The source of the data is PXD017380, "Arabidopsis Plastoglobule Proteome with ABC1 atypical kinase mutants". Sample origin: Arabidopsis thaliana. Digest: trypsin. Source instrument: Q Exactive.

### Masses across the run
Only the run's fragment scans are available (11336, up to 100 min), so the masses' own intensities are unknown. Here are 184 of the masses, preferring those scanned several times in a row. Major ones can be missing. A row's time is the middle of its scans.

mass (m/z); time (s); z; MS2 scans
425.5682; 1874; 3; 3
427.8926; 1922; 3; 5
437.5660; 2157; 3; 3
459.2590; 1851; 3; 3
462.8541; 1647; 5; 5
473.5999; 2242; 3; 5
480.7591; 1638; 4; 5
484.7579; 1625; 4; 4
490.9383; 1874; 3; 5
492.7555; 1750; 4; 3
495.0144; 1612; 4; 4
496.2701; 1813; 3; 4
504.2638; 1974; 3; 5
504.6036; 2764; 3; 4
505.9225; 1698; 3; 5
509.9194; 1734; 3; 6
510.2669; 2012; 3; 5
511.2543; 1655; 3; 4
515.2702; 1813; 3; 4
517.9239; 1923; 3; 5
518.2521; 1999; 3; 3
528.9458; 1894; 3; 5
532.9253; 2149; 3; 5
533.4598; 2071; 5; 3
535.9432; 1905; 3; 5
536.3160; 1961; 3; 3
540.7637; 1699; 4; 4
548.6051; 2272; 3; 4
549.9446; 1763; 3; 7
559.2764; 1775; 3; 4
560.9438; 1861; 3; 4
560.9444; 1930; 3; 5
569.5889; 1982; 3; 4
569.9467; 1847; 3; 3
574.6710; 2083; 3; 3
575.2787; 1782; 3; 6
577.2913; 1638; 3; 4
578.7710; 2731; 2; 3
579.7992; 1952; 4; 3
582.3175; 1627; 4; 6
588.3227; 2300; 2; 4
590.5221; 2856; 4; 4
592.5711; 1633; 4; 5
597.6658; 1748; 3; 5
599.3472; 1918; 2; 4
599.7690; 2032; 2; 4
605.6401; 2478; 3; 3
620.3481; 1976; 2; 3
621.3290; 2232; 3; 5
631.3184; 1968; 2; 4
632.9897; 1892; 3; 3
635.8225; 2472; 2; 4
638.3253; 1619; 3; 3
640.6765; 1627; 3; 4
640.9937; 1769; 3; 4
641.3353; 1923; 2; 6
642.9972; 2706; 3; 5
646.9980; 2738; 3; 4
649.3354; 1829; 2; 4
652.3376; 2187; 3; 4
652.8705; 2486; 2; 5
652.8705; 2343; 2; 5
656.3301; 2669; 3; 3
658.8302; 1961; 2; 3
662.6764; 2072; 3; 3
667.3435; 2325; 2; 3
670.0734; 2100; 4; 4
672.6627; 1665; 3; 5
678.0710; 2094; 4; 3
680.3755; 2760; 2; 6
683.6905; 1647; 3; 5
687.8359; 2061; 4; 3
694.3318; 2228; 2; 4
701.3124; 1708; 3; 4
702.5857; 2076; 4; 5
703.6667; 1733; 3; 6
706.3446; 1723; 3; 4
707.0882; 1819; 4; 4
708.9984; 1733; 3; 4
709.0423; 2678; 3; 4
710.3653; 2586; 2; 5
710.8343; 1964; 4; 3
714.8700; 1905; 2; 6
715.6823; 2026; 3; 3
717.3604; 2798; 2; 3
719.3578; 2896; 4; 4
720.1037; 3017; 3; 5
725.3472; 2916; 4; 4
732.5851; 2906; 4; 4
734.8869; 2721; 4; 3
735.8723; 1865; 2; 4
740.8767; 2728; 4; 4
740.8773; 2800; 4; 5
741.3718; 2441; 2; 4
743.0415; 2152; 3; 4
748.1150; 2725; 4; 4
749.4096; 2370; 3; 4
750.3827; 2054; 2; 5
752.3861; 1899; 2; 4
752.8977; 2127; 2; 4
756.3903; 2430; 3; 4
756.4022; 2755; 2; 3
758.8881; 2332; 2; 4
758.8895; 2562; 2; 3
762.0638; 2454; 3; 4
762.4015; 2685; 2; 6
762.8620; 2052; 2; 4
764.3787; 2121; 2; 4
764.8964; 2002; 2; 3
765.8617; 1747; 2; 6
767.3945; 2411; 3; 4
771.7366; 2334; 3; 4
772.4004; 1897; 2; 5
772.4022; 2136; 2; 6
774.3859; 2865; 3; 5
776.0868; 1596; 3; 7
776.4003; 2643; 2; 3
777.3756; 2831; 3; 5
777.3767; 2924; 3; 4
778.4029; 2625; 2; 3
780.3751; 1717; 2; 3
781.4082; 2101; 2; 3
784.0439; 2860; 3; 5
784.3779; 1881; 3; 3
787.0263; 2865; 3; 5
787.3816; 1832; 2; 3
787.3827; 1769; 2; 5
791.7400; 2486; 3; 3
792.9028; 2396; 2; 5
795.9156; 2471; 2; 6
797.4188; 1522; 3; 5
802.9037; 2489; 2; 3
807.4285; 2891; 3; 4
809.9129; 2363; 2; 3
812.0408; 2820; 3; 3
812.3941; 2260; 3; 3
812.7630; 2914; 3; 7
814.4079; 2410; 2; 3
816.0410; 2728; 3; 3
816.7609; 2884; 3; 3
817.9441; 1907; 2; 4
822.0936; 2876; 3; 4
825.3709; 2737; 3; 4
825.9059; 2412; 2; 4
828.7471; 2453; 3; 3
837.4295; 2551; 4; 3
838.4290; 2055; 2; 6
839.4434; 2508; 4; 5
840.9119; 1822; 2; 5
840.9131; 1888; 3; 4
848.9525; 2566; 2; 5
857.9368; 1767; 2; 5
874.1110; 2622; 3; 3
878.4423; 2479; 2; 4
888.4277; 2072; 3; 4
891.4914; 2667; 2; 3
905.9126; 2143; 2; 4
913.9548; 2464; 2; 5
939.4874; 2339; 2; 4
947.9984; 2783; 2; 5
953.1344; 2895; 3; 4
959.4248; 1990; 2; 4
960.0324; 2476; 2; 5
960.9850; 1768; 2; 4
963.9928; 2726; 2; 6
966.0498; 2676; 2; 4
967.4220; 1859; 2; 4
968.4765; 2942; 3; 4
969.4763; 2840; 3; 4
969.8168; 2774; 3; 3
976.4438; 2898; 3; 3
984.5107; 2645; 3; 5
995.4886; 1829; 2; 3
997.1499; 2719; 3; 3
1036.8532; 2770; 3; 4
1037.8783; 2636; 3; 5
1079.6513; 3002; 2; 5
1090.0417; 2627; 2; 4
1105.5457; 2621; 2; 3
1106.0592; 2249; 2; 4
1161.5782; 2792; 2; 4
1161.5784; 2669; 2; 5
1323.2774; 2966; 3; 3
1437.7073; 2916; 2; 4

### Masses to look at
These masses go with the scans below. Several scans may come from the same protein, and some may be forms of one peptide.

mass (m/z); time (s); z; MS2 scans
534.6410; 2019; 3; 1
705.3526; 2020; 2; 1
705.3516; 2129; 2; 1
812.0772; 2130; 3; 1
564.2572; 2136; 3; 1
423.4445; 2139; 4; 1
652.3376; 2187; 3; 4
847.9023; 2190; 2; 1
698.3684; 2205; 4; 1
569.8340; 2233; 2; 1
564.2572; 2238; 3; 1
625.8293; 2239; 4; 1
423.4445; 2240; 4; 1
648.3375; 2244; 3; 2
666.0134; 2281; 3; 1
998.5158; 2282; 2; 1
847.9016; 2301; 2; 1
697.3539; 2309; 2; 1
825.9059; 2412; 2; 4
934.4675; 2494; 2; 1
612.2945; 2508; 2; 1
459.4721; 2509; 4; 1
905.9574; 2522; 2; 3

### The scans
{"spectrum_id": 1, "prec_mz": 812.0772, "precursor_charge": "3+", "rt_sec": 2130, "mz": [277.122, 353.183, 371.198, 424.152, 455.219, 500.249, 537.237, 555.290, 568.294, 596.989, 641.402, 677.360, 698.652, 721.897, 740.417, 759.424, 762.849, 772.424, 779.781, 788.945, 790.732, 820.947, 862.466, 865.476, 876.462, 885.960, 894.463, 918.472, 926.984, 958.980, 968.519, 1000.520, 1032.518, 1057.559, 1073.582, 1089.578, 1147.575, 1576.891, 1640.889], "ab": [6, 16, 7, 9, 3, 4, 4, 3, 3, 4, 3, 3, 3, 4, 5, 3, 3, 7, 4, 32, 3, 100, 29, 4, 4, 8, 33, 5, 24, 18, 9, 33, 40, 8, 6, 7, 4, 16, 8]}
Rank 1: EQIFEM(ox)PTGGAAIM(ox)REGPNLLK, probability 90%
From: Photosystem I reaction center subunit II-1, chloroplastic (psaD1, Q9S7H1) (or a close relative)
Fragment assignments: [(277.12, "int FE"), (353.18, "b3-H2O"), (371.20, "b3"), (500.25, "b4-H2O"), (537.24, "int IFEM(ox)"), (641.40, "y6"), (721.90, "y14++"), (740.42, "y15-CH4SO++"), (772.42, "y15++"), (788.95, "y16-CH4SO++"), (820.95, "y16++"), (862.47, "y17-CH4SO++"), (885.96, "y17-NH3++"), (894.46, "y17++"), (926.98, "y18-CH4SO++"), (958.98, "y18++"), (1000.52, "y19-CH4SO++"), (1032.52, "y19++"), (1073.58, "y9"), (1576.89, "y16-CH4SO"), (1640.89, "y16")]

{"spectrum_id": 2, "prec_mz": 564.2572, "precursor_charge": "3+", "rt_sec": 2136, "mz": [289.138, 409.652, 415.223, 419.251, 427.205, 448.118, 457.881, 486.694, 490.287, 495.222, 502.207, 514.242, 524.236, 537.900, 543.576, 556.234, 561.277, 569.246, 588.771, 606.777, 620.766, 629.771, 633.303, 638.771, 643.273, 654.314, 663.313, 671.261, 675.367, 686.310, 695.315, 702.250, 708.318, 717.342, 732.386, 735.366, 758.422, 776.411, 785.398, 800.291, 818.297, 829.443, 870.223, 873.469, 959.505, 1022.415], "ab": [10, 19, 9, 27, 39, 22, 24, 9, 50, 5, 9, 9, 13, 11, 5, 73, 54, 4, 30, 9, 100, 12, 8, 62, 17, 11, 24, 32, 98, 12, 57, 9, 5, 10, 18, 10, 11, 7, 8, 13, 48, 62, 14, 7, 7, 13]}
Rank 1: EQIFEM(ox)PTGGAAIMR and an aluminium ion in place of three protons (+23.958 Da), position not fixed by the fragments, probability 90%
From: Photosystem I reaction center subunit II-1, chloroplastic (psaD1, Q9S7H1) (or a close relative)
Fragment assignments: [(289.14, "y2-NH3"), (419.25, "y3"), (448.12, "int FE(al)M(ox)"), (490.29, "y4"), (643.27, "a5"), (671.26, "b5"), (675.37, "y7"), (708.32, "y13-H2O++"), (717.34, "y13++"), (776.41, "y8"), (800.29, "b6-H2O"), (818.30, "b6"), (873.47, "y9")]

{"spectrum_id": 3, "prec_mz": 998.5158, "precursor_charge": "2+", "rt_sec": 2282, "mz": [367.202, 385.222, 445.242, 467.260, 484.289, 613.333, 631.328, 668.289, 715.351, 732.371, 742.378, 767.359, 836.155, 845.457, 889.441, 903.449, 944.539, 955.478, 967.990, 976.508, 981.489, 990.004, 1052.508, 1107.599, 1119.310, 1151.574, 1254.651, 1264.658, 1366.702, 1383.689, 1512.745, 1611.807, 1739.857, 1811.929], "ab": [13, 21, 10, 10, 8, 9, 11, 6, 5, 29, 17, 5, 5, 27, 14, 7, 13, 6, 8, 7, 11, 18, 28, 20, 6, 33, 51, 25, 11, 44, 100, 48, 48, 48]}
Rank 1: (cam)-KAQVEEFYVITWNSPK, probability 40% or K(cam)AQVEEFYVITWNSPK, probability 35%
From: Photosystem I reaction center subunit II-1, chloroplastic (psaD1, Q9S7H1) (or a close relative), if the peptide is right
Fragment assignments, assuming the first: [(385.22, "b3"), (445.24, "y4"), (467.26, "b4-NH3"), (484.29, "b4"), (613.33, "b5"), (631.33, "y5"), (715.35, "y6-NH3"), (732.37, "y6"), (742.38, "b6"), (845.46, "y7"), (889.44, "b7"), (944.54, "y8"), (990.00, "prec-NH3++"), (1052.51, "b8"), (1107.60, "y9"), (1151.57, "b9"), (1254.65, "y10"), (1264.66, "b10"), (1383.69, "y11"), (1512.75, "y12"), (1611.81, "y13"), (1739.86, "y14")]

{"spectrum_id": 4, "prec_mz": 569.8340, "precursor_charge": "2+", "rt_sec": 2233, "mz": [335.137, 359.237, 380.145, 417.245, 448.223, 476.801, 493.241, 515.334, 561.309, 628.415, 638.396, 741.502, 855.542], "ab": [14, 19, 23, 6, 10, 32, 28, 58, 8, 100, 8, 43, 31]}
Rank 1: EGPNLLK(fo)LAR, probability 90%
From: Photosystem I reaction center subunit II-1, chloroplastic (psaD1, Q9S7H1) (or a close relative)
Fragment assignments: [(359.24, "y3"), (476.80, "y8++"), (493.24, "b5-H2O"), (515.33, "y4"), (628.42, "y5"), (741.50, "y6"), (855.54, "y7")]

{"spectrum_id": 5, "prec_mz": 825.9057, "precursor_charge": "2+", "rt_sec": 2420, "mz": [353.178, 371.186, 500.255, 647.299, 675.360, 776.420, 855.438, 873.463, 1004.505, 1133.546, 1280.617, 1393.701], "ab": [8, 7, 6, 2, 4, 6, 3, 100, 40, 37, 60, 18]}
Rank 1: EQIFEMPTGGAAIMR, probability 99%
From: Photosystem I reaction center subunit II-1, chloroplastic (psaD1, Q9S7H1) (or a close relative)
Fragment assignments: [(353.18, "b3-H2O"), (500.26, "b4-H2O"), (647.30, "b5"), (675.36, "y7"), (873.46, "y9"), (1004.51, "y10"), (1133.55, "y11"), (1280.62, "y12"), (1393.70, "y13")]

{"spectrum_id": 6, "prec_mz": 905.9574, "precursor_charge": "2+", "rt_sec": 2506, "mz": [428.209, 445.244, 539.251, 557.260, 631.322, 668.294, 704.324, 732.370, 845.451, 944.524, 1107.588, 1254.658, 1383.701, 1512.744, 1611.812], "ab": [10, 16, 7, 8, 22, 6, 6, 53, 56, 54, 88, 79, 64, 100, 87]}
Rank 1: AQVEEFYVITWNSPK, probability 99%
From: Photosystem I reaction center subunit II-1, chloroplastic (psaD1, Q9S7H1) (or a close relative)
Fragment assignments: [(445.24, "y4"), (539.25, "b5-H2O"), (557.26, "b5"), (631.32, "y5"), (704.32, "b6"), (732.37, "y6"), (845.45, "y7"), (944.52, "y8"), (1107.59, "y9"), (1254.66, "y10"), (1383.70, "y11"), (1512.74, "y12"), (1611.81, "y13")]

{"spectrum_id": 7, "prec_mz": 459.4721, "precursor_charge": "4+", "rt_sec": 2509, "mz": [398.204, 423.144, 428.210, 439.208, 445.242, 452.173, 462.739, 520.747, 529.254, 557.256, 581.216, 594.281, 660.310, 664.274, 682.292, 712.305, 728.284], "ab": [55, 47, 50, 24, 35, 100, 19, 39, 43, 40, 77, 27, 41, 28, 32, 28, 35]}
Rank 1: AQVEEFYVITWNSPK with an aluminium ion in place of three protons (+23.958 Da); the site is not settled, probability 30%
From: Photosystem I reaction center subunit II-1, chloroplastic (psaD1, Q9S7H1) (or a close relative), if the peptide is right
Fragment assignments: [(428.21, "y4-NH3"), (445.24, "y4"), (452.17, "b4"), (581.22, "b5"), (728.28, "b6")]

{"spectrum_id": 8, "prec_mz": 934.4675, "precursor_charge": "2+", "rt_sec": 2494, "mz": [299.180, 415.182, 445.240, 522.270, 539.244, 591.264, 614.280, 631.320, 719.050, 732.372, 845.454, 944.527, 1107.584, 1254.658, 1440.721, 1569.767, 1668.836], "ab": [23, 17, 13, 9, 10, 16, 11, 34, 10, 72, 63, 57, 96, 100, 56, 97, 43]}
Compared with scan 6, the neutral mass is about 57.02 Da heavier. The peaks in common include that scan's y4, y5, y6, y7, y8, y9 and y10. Moved by the same mass: scan 6's b5 to 614.28, y11 to 1440.72, y12 to 1569.77, y13 to 1668.84.
Rank 1: AQVEE(cam)FYVITWNSPK, probability 70%
From: Photosystem I reaction center subunit II-1, chloroplastic (psaD1, Q9S7H1) (or a close relative), if the peptide is right
Fragment assignments: [(415.18, "int VEE(cam)"), (445.24, "y4"), (614.28, "b5"), (631.32, "y5"), (732.37, "y6"), (845.45, "y7"), (944.53, "y8"), (1107.58, "y9"), (1254.66, "y10"), (1440.72, "y11"), (1569.77, "y12"), (1668.84, "y13")]

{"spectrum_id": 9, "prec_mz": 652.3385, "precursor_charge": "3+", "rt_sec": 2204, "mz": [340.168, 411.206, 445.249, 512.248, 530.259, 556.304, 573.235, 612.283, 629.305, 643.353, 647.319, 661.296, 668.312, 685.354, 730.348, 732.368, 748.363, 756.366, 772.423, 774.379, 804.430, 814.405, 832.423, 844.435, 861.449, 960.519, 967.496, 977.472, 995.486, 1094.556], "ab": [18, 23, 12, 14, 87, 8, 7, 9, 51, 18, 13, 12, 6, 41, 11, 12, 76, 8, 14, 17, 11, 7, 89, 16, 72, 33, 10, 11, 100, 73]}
Rank 1: KAQVEEFYVITW(ox)NSPK, probability 65% or KAQVEEFYVITWNSP(ox)K, probability 10%
From: Photosystem I reaction center subunit II-1, chloroplastic (psaD1, Q9S7H1) (or a close relative), if the peptide is right
Fragment assignments, assuming the first: [(629.31, "y5-H2O"), (647.32, "y5"), (685.35, "b6"), (730.35, "y6-H2O"), (748.36, "y6"), (756.37, "y12-NH3++"), (804.43, "a7"), (814.41, "y13++"), (832.42, "b7"), (861.45, "y7"), (960.52, "y8"), (967.50, "a8"), (977.47, "b8-H2O"), (995.49, "b8"), (1094.56, "b9")]

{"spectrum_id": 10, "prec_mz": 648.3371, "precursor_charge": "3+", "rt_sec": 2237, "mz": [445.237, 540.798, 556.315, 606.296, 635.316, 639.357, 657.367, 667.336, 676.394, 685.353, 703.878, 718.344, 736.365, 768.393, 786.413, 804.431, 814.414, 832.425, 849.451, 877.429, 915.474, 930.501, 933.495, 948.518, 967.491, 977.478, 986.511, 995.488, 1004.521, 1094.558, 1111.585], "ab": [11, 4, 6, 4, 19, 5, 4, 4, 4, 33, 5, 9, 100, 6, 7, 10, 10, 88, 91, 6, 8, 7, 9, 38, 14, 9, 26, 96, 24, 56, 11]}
Rank 1: KAQVEEFYVITW(kyn)NSPK, probability 85%
From: Photosystem I reaction center subunit II-1, chloroplastic (psaD1, Q9S7H1) (or a close relative)
Fragment assignments: [(445.24, "y4"), (556.32, "b5"), (635.32, "y5"), (667.34, "b6-H2O"), (685.35, "b6"), (736.37, "y6"), (804.43, "a7"), (814.41, "b7-H2O"), (832.43, "b7"), (849.45, "y7"), (930.50, "y8-H2O"), (948.52, "y8"), (967.49, "a8"), (977.48, "b8-H2O"), (995.49, "b8"), (1094.56, "b9"), (1111.59, "y9")]

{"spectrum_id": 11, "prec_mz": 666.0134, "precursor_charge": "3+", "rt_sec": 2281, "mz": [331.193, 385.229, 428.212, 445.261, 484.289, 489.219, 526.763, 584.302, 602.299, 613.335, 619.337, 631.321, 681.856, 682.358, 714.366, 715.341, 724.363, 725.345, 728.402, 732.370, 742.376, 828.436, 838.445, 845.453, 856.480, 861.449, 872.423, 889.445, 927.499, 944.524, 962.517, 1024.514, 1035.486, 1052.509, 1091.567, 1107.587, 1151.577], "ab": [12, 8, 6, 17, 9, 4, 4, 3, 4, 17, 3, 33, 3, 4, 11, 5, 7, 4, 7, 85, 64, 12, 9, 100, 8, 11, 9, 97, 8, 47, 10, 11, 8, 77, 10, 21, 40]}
Relative to scan 6, this peptide measures about 185.12 Da heavier. Shared peaks include scan 6's y5, y6, y7, y8 and y9. Moved by the same mass: scan 6's b5 to 742.38 (b6 here), b6 to 889.45 (b7 here).
Rank 1: K(cam)AQVEEFYVITWNSPK, probability 60% or (cam)-KAQVEEFYVITWNSPK, probability 10%
From: Photosystem I reaction center subunit II-1, chloroplastic (psaD1, Q9S7H1) (or a close relative), if the peptide is right
Fragment assignments, assuming the first: [(428.21, "y4-NH3"), (484.29, "b4"), (526.76, "b8++"), (613.34, "b5"), (631.32, "y5"), (714.37, "y6-H2O"), (715.34, "y6-NH3"), (724.36, "b6-H2O"), (725.35, "b6-NH3"), (732.37, "y6"), (742.38, "b6"), (845.45, "y7"), (861.45, "a7"), (872.42, "b7-NH3"), (889.45, "b7"), (927.50, "y8-NH3"), (944.52, "y8"), (1024.51, "a8"), (1035.49, "b8-NH3"), (1052.51, "b8"), (1107.59, "y9"), (1151.58, "b9")]

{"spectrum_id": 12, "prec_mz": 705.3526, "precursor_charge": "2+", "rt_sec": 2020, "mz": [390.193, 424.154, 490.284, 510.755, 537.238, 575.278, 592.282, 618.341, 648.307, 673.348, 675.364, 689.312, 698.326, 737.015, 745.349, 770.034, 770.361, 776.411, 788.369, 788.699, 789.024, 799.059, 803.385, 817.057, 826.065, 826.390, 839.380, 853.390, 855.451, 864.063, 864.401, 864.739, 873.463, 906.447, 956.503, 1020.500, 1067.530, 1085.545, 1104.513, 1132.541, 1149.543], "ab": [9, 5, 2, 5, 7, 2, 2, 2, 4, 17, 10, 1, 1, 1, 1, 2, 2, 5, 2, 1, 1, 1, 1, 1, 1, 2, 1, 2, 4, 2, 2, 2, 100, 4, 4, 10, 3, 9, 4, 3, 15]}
Against scan 2, this peptide measures about 281.06 Da lighter. Shared peaks include that scan's y4, y7, y8 and y9. Moved by the same mass: that scan's b6 to 537.24 (b4 here).
Rank 1: IFEM(ox)PTGGAAIMR, probability 99%
From: Photosystem I reaction center subunit II-1, chloroplastic (psaD1, Q9S7H1) (or a close relative)
Fragment assignments: [(424.15, "int FEM(ox)"), (490.28, "y4"), (510.76, "y10++"), (537.24, "b4"), (575.28, "y11++"), (618.34, "y6"), (673.35, "prec-CH4SO++"), (675.36, "y7"), (776.41, "y8"), (855.45, "y9-H2O"), (873.46, "y9"), (956.50, "y10-CH4SO"), (1020.50, "y10"), (1085.55, "y11-CH4SO"), (1149.54, "y11")]

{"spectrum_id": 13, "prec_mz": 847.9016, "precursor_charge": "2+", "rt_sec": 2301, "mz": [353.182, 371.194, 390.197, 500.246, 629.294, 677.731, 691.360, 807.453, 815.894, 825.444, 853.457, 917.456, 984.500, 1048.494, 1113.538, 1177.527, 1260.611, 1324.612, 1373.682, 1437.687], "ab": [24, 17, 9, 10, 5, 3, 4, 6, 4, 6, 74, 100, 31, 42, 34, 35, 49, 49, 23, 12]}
Rank 1: EQIFEMPT(fo)GGAAIM(ox)R, probability 35%
From: Photosystem I reaction center subunit II-1, chloroplastic (psaD1, Q9S7H1) (or a close relative), if the peptide is right
Fragment assignments: [(353.18, "b3-H2O"), (371.19, "b3"), (500.25, "b4-H2O"), (629.29, "b5-H2O"), (691.36, "y7"), (853.46, "y9-CH4SO"), (917.46, "y9"), (984.50, "y10-CH4SO"), (1048.49, "y10"), (1113.54, "y11-CH4SO"), (1177.53, "y11"), (1260.61, "y12-CH4SO"), (1324.61, "y12"), (1437.69, "y13")]

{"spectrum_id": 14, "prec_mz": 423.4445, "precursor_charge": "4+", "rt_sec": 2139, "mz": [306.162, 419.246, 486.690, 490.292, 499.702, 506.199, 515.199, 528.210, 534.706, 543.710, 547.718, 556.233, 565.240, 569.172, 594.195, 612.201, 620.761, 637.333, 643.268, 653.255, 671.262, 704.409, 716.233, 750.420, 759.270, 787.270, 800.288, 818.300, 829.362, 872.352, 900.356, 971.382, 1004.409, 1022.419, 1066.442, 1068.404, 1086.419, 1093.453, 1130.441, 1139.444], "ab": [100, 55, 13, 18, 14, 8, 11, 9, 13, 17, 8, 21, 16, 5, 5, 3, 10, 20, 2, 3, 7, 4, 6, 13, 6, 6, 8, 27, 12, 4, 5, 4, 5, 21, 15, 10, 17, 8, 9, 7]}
Rank 1: EQIFEM(ox)PTGGAAIMR + an aluminium ion in place of three protons (+23.958 Da) (site open), probability 40%
From: Photosystem I reaction center subunit II-1, chloroplastic (psaD1, Q9S7H1) (or a close relative), if the peptide is right
Fragment assignments: [(306.16, "y2"), (419.25, "y3"), (643.27, "a5"), (653.26, "b5-H2O"), (671.26, "b5"), (800.29, "b6-H2O"), (818.30, "b6"), (1066.44, "b10-CH4SO"), (1130.44, "b10")]

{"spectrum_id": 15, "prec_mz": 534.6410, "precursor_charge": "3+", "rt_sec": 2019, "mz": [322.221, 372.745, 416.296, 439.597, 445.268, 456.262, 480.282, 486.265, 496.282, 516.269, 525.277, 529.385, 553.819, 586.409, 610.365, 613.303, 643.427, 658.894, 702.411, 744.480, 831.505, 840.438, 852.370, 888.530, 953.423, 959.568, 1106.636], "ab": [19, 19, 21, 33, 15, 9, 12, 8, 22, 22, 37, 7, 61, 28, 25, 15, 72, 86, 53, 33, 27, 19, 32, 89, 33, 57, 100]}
Rank 1: TPSPIFAGSTGGLLRK, probability 99%
From: Photosystem I reaction center subunit II-1, chloroplastic (psaD1, Q9S7H1) (or a close relative)
Fragment assignments: [(322.22, "y6++"), (372.75, "y7++"), (416.30, "y3"), (439.60, "y13+++"), (480.28, "y10++"), (496.28, "b5"), (529.39, "y4"), (553.82, "y11++"), (586.41, "y5"), (610.37, "y12++"), (643.43, "y6"), (658.89, "y13++"), (702.41, "y14++"), (744.48, "y7"), (831.51, "y8"), (840.44, "b9-H2O"), (888.53, "y9"), (959.57, "y10"), (1106.64, "y11")]

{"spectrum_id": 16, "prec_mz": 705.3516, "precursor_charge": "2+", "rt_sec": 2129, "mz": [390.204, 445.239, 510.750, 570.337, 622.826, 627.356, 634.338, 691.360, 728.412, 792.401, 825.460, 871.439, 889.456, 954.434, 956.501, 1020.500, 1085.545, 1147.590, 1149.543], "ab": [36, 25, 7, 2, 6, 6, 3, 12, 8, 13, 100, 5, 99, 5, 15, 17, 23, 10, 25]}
Same precursor as scan 12, but 2 min later. A modification may sit on another residue here, which would move the fragments between the two sites. Shared peaks include scan 12's y10, y10++ and y11.
Rank 1: IFEMPTGGAAIM(ox)R, probability 99%
From: Photosystem I reaction center subunit II-1, chloroplastic (psaD1, Q9S7H1) (or a close relative)
Fragment assignments: [(390.20, "b3"), (445.24, "y9++"), (510.75, "y10++"), (570.34, "y6-CH4SO"), (627.36, "y7-CH4SO"), (634.34, "y6"), (691.36, "y7"), (728.41, "y8-CH4SO"), (792.40, "y8"), (825.46, "y9-CH4SO"), (871.44, "y9-H2O"), (889.46, "y9"), (956.50, "y10-CH4SO"), (1020.50, "y10"), (1085.55, "y11-CH4SO"), (1149.54, "y11")]

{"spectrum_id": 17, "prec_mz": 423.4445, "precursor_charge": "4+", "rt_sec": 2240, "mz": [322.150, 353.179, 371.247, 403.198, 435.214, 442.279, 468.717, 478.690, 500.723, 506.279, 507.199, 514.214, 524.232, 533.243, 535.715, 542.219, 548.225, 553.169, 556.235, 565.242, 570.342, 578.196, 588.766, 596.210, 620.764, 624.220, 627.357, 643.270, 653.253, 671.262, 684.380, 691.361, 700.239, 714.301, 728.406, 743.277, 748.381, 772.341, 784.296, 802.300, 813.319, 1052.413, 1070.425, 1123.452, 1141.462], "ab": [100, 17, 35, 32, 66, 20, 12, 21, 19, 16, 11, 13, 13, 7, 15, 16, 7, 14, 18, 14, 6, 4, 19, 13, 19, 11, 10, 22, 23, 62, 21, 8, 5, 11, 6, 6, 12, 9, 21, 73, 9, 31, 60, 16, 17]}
Rank 1: EQIFEMPTGGAAIM(ox)R with an aluminium ion in place of three protons (+23.958 Da) (unlocalised), probability 40%
From: Photosystem I reaction center subunit II-1, chloroplastic (psaD1, Q9S7H1) (or a close relative), if the peptide is right
Fragment assignments: [(322.15, "y2"), (353.18, "y13++++"), (403.20, "int AAIM(ox)"), (442.28, "y4-CH4SO"), (506.28, "y4"), (542.22, "b4"), (627.36, "y7-CH4SO"), (643.27, "a5"), (653.25, "b5-H2O"), (671.26, "b5"), (691.36, "y7"), (728.41, "y8-CH4SO"), (784.30, "b6-H2O"), (802.30, "b6")]

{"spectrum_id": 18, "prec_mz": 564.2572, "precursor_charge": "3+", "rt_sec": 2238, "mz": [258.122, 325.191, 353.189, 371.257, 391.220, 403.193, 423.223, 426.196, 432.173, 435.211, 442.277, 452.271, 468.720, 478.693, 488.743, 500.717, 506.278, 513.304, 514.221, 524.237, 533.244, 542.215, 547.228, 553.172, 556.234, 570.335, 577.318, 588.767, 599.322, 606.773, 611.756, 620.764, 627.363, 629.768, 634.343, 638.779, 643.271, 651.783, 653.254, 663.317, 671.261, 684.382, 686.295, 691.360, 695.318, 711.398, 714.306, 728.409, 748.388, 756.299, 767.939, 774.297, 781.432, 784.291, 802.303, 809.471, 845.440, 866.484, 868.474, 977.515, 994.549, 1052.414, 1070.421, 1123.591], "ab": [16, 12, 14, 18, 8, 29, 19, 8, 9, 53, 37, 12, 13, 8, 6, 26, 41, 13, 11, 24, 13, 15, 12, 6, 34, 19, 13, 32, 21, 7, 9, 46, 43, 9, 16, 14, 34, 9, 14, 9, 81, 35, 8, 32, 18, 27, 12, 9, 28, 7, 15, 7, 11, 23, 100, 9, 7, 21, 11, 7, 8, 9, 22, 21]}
Relative to scan 16, the neutral mass is about 281.06 Da heavier. The peaks in common include that scan's y6 and y7. Shifted by that mass: that scan's b3 to 671.26 (b5 here).
Rank 1: EQIFEMPTGGAAIM(ox)R with an aluminium ion in place of three protons (+23.958 Da); the site is not settled, probability 90%
From: Photosystem I reaction center subunit II-1, chloroplastic (psaD1, Q9S7H1) (or a close relative)
Fragment assignments: [(442.28, "y4-CH4SO"), (506.28, "y4"), (542.22, "b4"), (570.34, "y6-CH4SO"), (577.32, "y5"), (627.36, "y7-CH4SO"), (634.34, "y6"), (643.27, "a5"), (653.25, "b5-H2O"), (671.26, "b5"), (691.36, "y7"), (728.41, "y8-CH4SO"), (784.29, "b6-H2O"), (802.30, "b6")]

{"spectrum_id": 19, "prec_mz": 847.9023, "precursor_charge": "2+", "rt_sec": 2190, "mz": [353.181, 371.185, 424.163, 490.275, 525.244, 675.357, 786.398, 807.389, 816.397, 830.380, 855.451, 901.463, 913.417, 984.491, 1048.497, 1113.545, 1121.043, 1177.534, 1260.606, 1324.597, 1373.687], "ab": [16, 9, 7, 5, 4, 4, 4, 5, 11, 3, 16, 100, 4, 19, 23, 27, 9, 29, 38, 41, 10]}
Rank 1: EQIFEM(ox)PT(fo)GGAAIMR, probability 40%
From: Photosystem I reaction center subunit II-1, chloroplastic (psaD1, Q9S7H1) (or a close relative), if the peptide is right
Fragment assignments: [(353.18, "b3-H2O"), (490.28, "y4"), (675.36, "y7"), (786.40, "y8-H2O"), (901.46, "y9"), (984.49, "y10-CH4SO"), (1048.50, "y10"), (1177.53, "y11"), (1260.61, "y12-CH4SO"), (1324.60, "y12"), (1373.69, "y13-CH4SO")]

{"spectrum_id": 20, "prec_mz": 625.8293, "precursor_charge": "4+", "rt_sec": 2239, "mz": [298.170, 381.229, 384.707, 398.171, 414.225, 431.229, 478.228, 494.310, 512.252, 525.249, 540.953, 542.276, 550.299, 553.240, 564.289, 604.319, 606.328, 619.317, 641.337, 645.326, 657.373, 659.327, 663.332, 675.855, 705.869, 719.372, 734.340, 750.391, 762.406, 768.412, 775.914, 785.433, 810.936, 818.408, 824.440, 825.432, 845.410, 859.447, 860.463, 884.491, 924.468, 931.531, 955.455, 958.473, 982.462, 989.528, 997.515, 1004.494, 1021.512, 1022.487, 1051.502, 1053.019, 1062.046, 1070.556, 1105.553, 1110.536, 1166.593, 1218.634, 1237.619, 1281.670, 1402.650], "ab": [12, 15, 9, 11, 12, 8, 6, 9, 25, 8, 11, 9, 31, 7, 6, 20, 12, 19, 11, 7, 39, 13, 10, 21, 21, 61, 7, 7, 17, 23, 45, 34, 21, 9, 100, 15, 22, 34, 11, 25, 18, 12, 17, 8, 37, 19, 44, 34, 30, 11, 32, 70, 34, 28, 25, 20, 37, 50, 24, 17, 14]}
Rank 1: ITYQFYRVFPNGEVQYLHPK with an M+1 precursor, probability 90%
From: Photosystem I reaction center subunit II-1, chloroplastic (psaD1, Q9S7H1) (or a close relative)
Fragment assignments: [(381.23, "y3"), (384.71, "y6-NH3++"), (398.17, "int PNGE"), (478.23, "b7-NH3++"), (494.31, "y4"), (542.28, "int QYLH"), (641.34, "y11++"), (657.37, "y5"), (705.87, "y12-H2O++"), (768.41, "y6-NH3"), (785.43, "y6"), (884.49, "y7"), (955.46, "b7-NH3"), (997.52, "y16++"), (1051.50, "b17-NH3++"), (1053.02, "y17-NH3++"), (1070.56, "y9"), (1166.59, "y10-H2O"), (1218.63, "b9"), (1281.67, "y11")]

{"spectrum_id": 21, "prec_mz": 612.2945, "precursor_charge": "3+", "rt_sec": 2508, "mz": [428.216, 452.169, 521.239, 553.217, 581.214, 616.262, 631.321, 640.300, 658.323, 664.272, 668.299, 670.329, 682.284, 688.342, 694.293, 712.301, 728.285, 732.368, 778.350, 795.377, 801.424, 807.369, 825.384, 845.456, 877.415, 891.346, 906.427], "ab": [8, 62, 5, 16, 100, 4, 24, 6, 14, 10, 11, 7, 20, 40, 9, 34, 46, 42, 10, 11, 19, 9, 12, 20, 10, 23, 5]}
Against scan 6, this peptide measures about 23.96 Da heavier. The peaks in common include scan 6's y5, y6 and y7. Moved by the same mass: that scan's b5 to 581.21, b6 to 728.29.
Rank 1: AQVEEFYVITWNSPK, carrying an aluminium ion in place of three protons (+23.958 Da) at an undetermined site, probability 90%
From: Photosystem I reaction center subunit II-1, chloroplastic (psaD1, Q9S7H1) (or a close relative)
Fragment assignments: [(428.22, "y4-NH3"), (452.17, "b4"), (553.22, "a5"), (581.21, "b5"), (631.32, "y5"), (728.29, "b6"), (732.37, "y6"), (845.46, "y7"), (891.35, "b7")]

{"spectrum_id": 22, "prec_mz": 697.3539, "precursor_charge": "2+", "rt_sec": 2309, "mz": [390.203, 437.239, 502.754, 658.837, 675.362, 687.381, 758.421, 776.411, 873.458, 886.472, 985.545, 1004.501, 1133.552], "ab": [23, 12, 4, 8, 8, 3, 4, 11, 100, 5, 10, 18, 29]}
Compared with scan 16, the neutral mass is about 16.00 Da lighter. The peaks in common include that scan's b3. Shifted by that mass, divided by the ion's charge: scan 16's y7 to 675.36, y8 to 776.41, y9 to 873.46, y9++ to 437.24, y10 to 1004.50.
Rank 1: IFEMPTGGAAIMR, probability 90%
From: Photosystem I reaction center subunit II-1, chloroplastic (psaD1, Q9S7H1) (or a close relative)
Fragment assignments: [(390.20, "b3"), (437.24, "y9++"), (502.75, "y10++"), (675.36, "y7"), (776.41, "y8"), (873.46, "y9"), (1004.50, "y10"), (1133.55, "y11")]

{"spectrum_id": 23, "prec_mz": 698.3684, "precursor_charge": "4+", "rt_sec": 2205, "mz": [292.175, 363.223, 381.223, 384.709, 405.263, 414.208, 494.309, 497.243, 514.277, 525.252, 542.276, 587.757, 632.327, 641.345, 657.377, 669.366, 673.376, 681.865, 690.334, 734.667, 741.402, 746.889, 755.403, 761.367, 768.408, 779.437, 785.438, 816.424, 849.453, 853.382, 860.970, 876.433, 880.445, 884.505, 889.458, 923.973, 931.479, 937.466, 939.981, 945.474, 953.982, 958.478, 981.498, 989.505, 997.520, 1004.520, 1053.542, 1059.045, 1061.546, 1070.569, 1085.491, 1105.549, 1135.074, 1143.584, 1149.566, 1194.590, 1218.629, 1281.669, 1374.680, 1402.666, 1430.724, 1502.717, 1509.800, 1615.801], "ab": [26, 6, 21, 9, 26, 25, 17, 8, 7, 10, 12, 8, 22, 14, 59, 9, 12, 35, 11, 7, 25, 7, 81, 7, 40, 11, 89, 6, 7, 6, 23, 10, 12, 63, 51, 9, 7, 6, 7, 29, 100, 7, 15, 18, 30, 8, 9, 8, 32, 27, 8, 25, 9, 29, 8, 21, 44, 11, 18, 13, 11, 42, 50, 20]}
Rank 1: YKITYQFYRVFPNGEVQYLHPK, probability 99%
From: Photosystem I reaction center subunit II-1, chloroplastic (psaD1, Q9S7H1) (or a close relative)
Fragment assignments: [(381.22, "y3"), (384.71, "y6-NH3++"), (494.31, "y4"), (542.28, "int QYLH"), (632.33, "b9++"), (641.35, "y11++"), (657.38, "y5"), (669.37, "b5"), (681.87, "b10++"), (746.89, "b11-NH3++"), (755.40, "b11++"), (768.41, "y6-NH3"), (785.44, "y6"), (880.45, "b14-H2O++"), (884.51, "y7"), (889.46, "b14++"), (923.97, "y15++"), (945.47, "b15-NH3++"), (953.98, "b15++"), (997.52, "y16++"), (1053.54, "y9-NH3"), (1059.05, "b17-NH3++"), (1061.55, "y17++"), (1070.57, "y9"), (1281.67, "y11"), (1509.80, "b11")]

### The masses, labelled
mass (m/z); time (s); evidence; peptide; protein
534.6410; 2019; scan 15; TPSPIFAGSTGGLLRK; psaD1 (or a close relative)
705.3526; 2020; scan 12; IFEM(ox)PTGGAAIMR; psaD1 (or a close relative)
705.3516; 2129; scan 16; IFEMPTGGAAIM(ox)R; psaD1 (or a close relative)
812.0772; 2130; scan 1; EQIFEM(ox)PTGGAAIM(ox)REGPNLLK; psaD1 (or a close relative)
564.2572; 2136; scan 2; EQIFEM(ox)PTGGAAIMR plus an aluminium ion in place of three protons (+23.958 Da), site not determined; psaD1 (or a close relative)
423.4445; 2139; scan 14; EQIFEM(ox)PTGGAAIMR and an aluminium ion in place of three protons (+23.958 Da), position not fixed by the fragments (only a guess); psaD1 (or a close relative), if the peptide is right
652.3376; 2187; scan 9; KAQVEEFYVITW(ox)NSPK (uncertain); psaD1 (or a close relative), if the peptide is right
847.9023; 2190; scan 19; EQIFEM(ox)PT(fo)GGAAIMR (only a guess); psaD1 (or a close relative), if the peptide is right
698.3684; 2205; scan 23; YKITYQFYRVFPNGEVQYLHPK; psaD1 (or a close relative)
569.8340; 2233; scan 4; EGPNLLK(fo)LAR; psaD1 (or a close relative)
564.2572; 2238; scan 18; EQIFEMPTGGAAIM(ox)R and an aluminium ion in place of three protons (+23.958 Da), position not fixed by the fragments; psaD1 (or a close relative)
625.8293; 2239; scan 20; ITYQFYRVFPNGEVQYLHPK with an M+1 precursor; psaD1 (or a close relative)
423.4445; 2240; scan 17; EQIFEMPTGGAAIM(ox)R + an aluminium ion in place of three protons (+23.958 Da) (site open) (only a guess); psaD1 (or a close relative), if the peptide is right
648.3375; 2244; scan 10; KAQVEEFYVITW(kyn)NSPK; psaD1 (or a close relative)
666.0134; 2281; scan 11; K(cam)AQVEEFYVITWNSPK (uncertain); psaD1 (or a close relative), if the peptide is right
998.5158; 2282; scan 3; (cam)-KAQVEEFYVITWNSPK (only a guess); psaD1 (or a close relative), if the peptide is right
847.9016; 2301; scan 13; EQIFEMPT(fo)GGAAIM(ox)R (only a guess); psaD1 (or a close relative), if the peptide is right
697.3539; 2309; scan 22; IFEMPTGGAAIMR; psaD1 (or a close relative)
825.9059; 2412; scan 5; EQIFEMPTGGAAIMR; psaD1 (or a close relative)
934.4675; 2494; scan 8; AQVEE(cam)FYVITWNSPK (uncertain); psaD1 (or a close relative), if the peptide is right
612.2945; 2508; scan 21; AQVEEFYVITWNSPK plus an aluminium ion in place of three protons (+23.958 Da), site not determined; psaD1 (or a close relative)
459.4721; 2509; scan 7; AQVEEFYVITWNSPK with an aluminium ion in place of three protons (+23.958 Da); the site is not settled (only a guess); psaD1 (or a close relative), if the peptide is right
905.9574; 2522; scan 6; AQVEEFYVITWNSPK; psaD1 (or a close relative)

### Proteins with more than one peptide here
- Scans 1, 2, 4, 5, 6, 10, 12, 15, 16, 18, 20, 21, 22 and 23: 9 peptides of Photosystem I reaction center subunit II-1, chloroplastic (psaD1, Q9S7H1). These scans cover residues 76-131 and 146-167 of its 208 residues. Each could also come from a close relative. Scans 3, 7, 8, 9, 11, 13, 14, 17 and 19 may belong here too.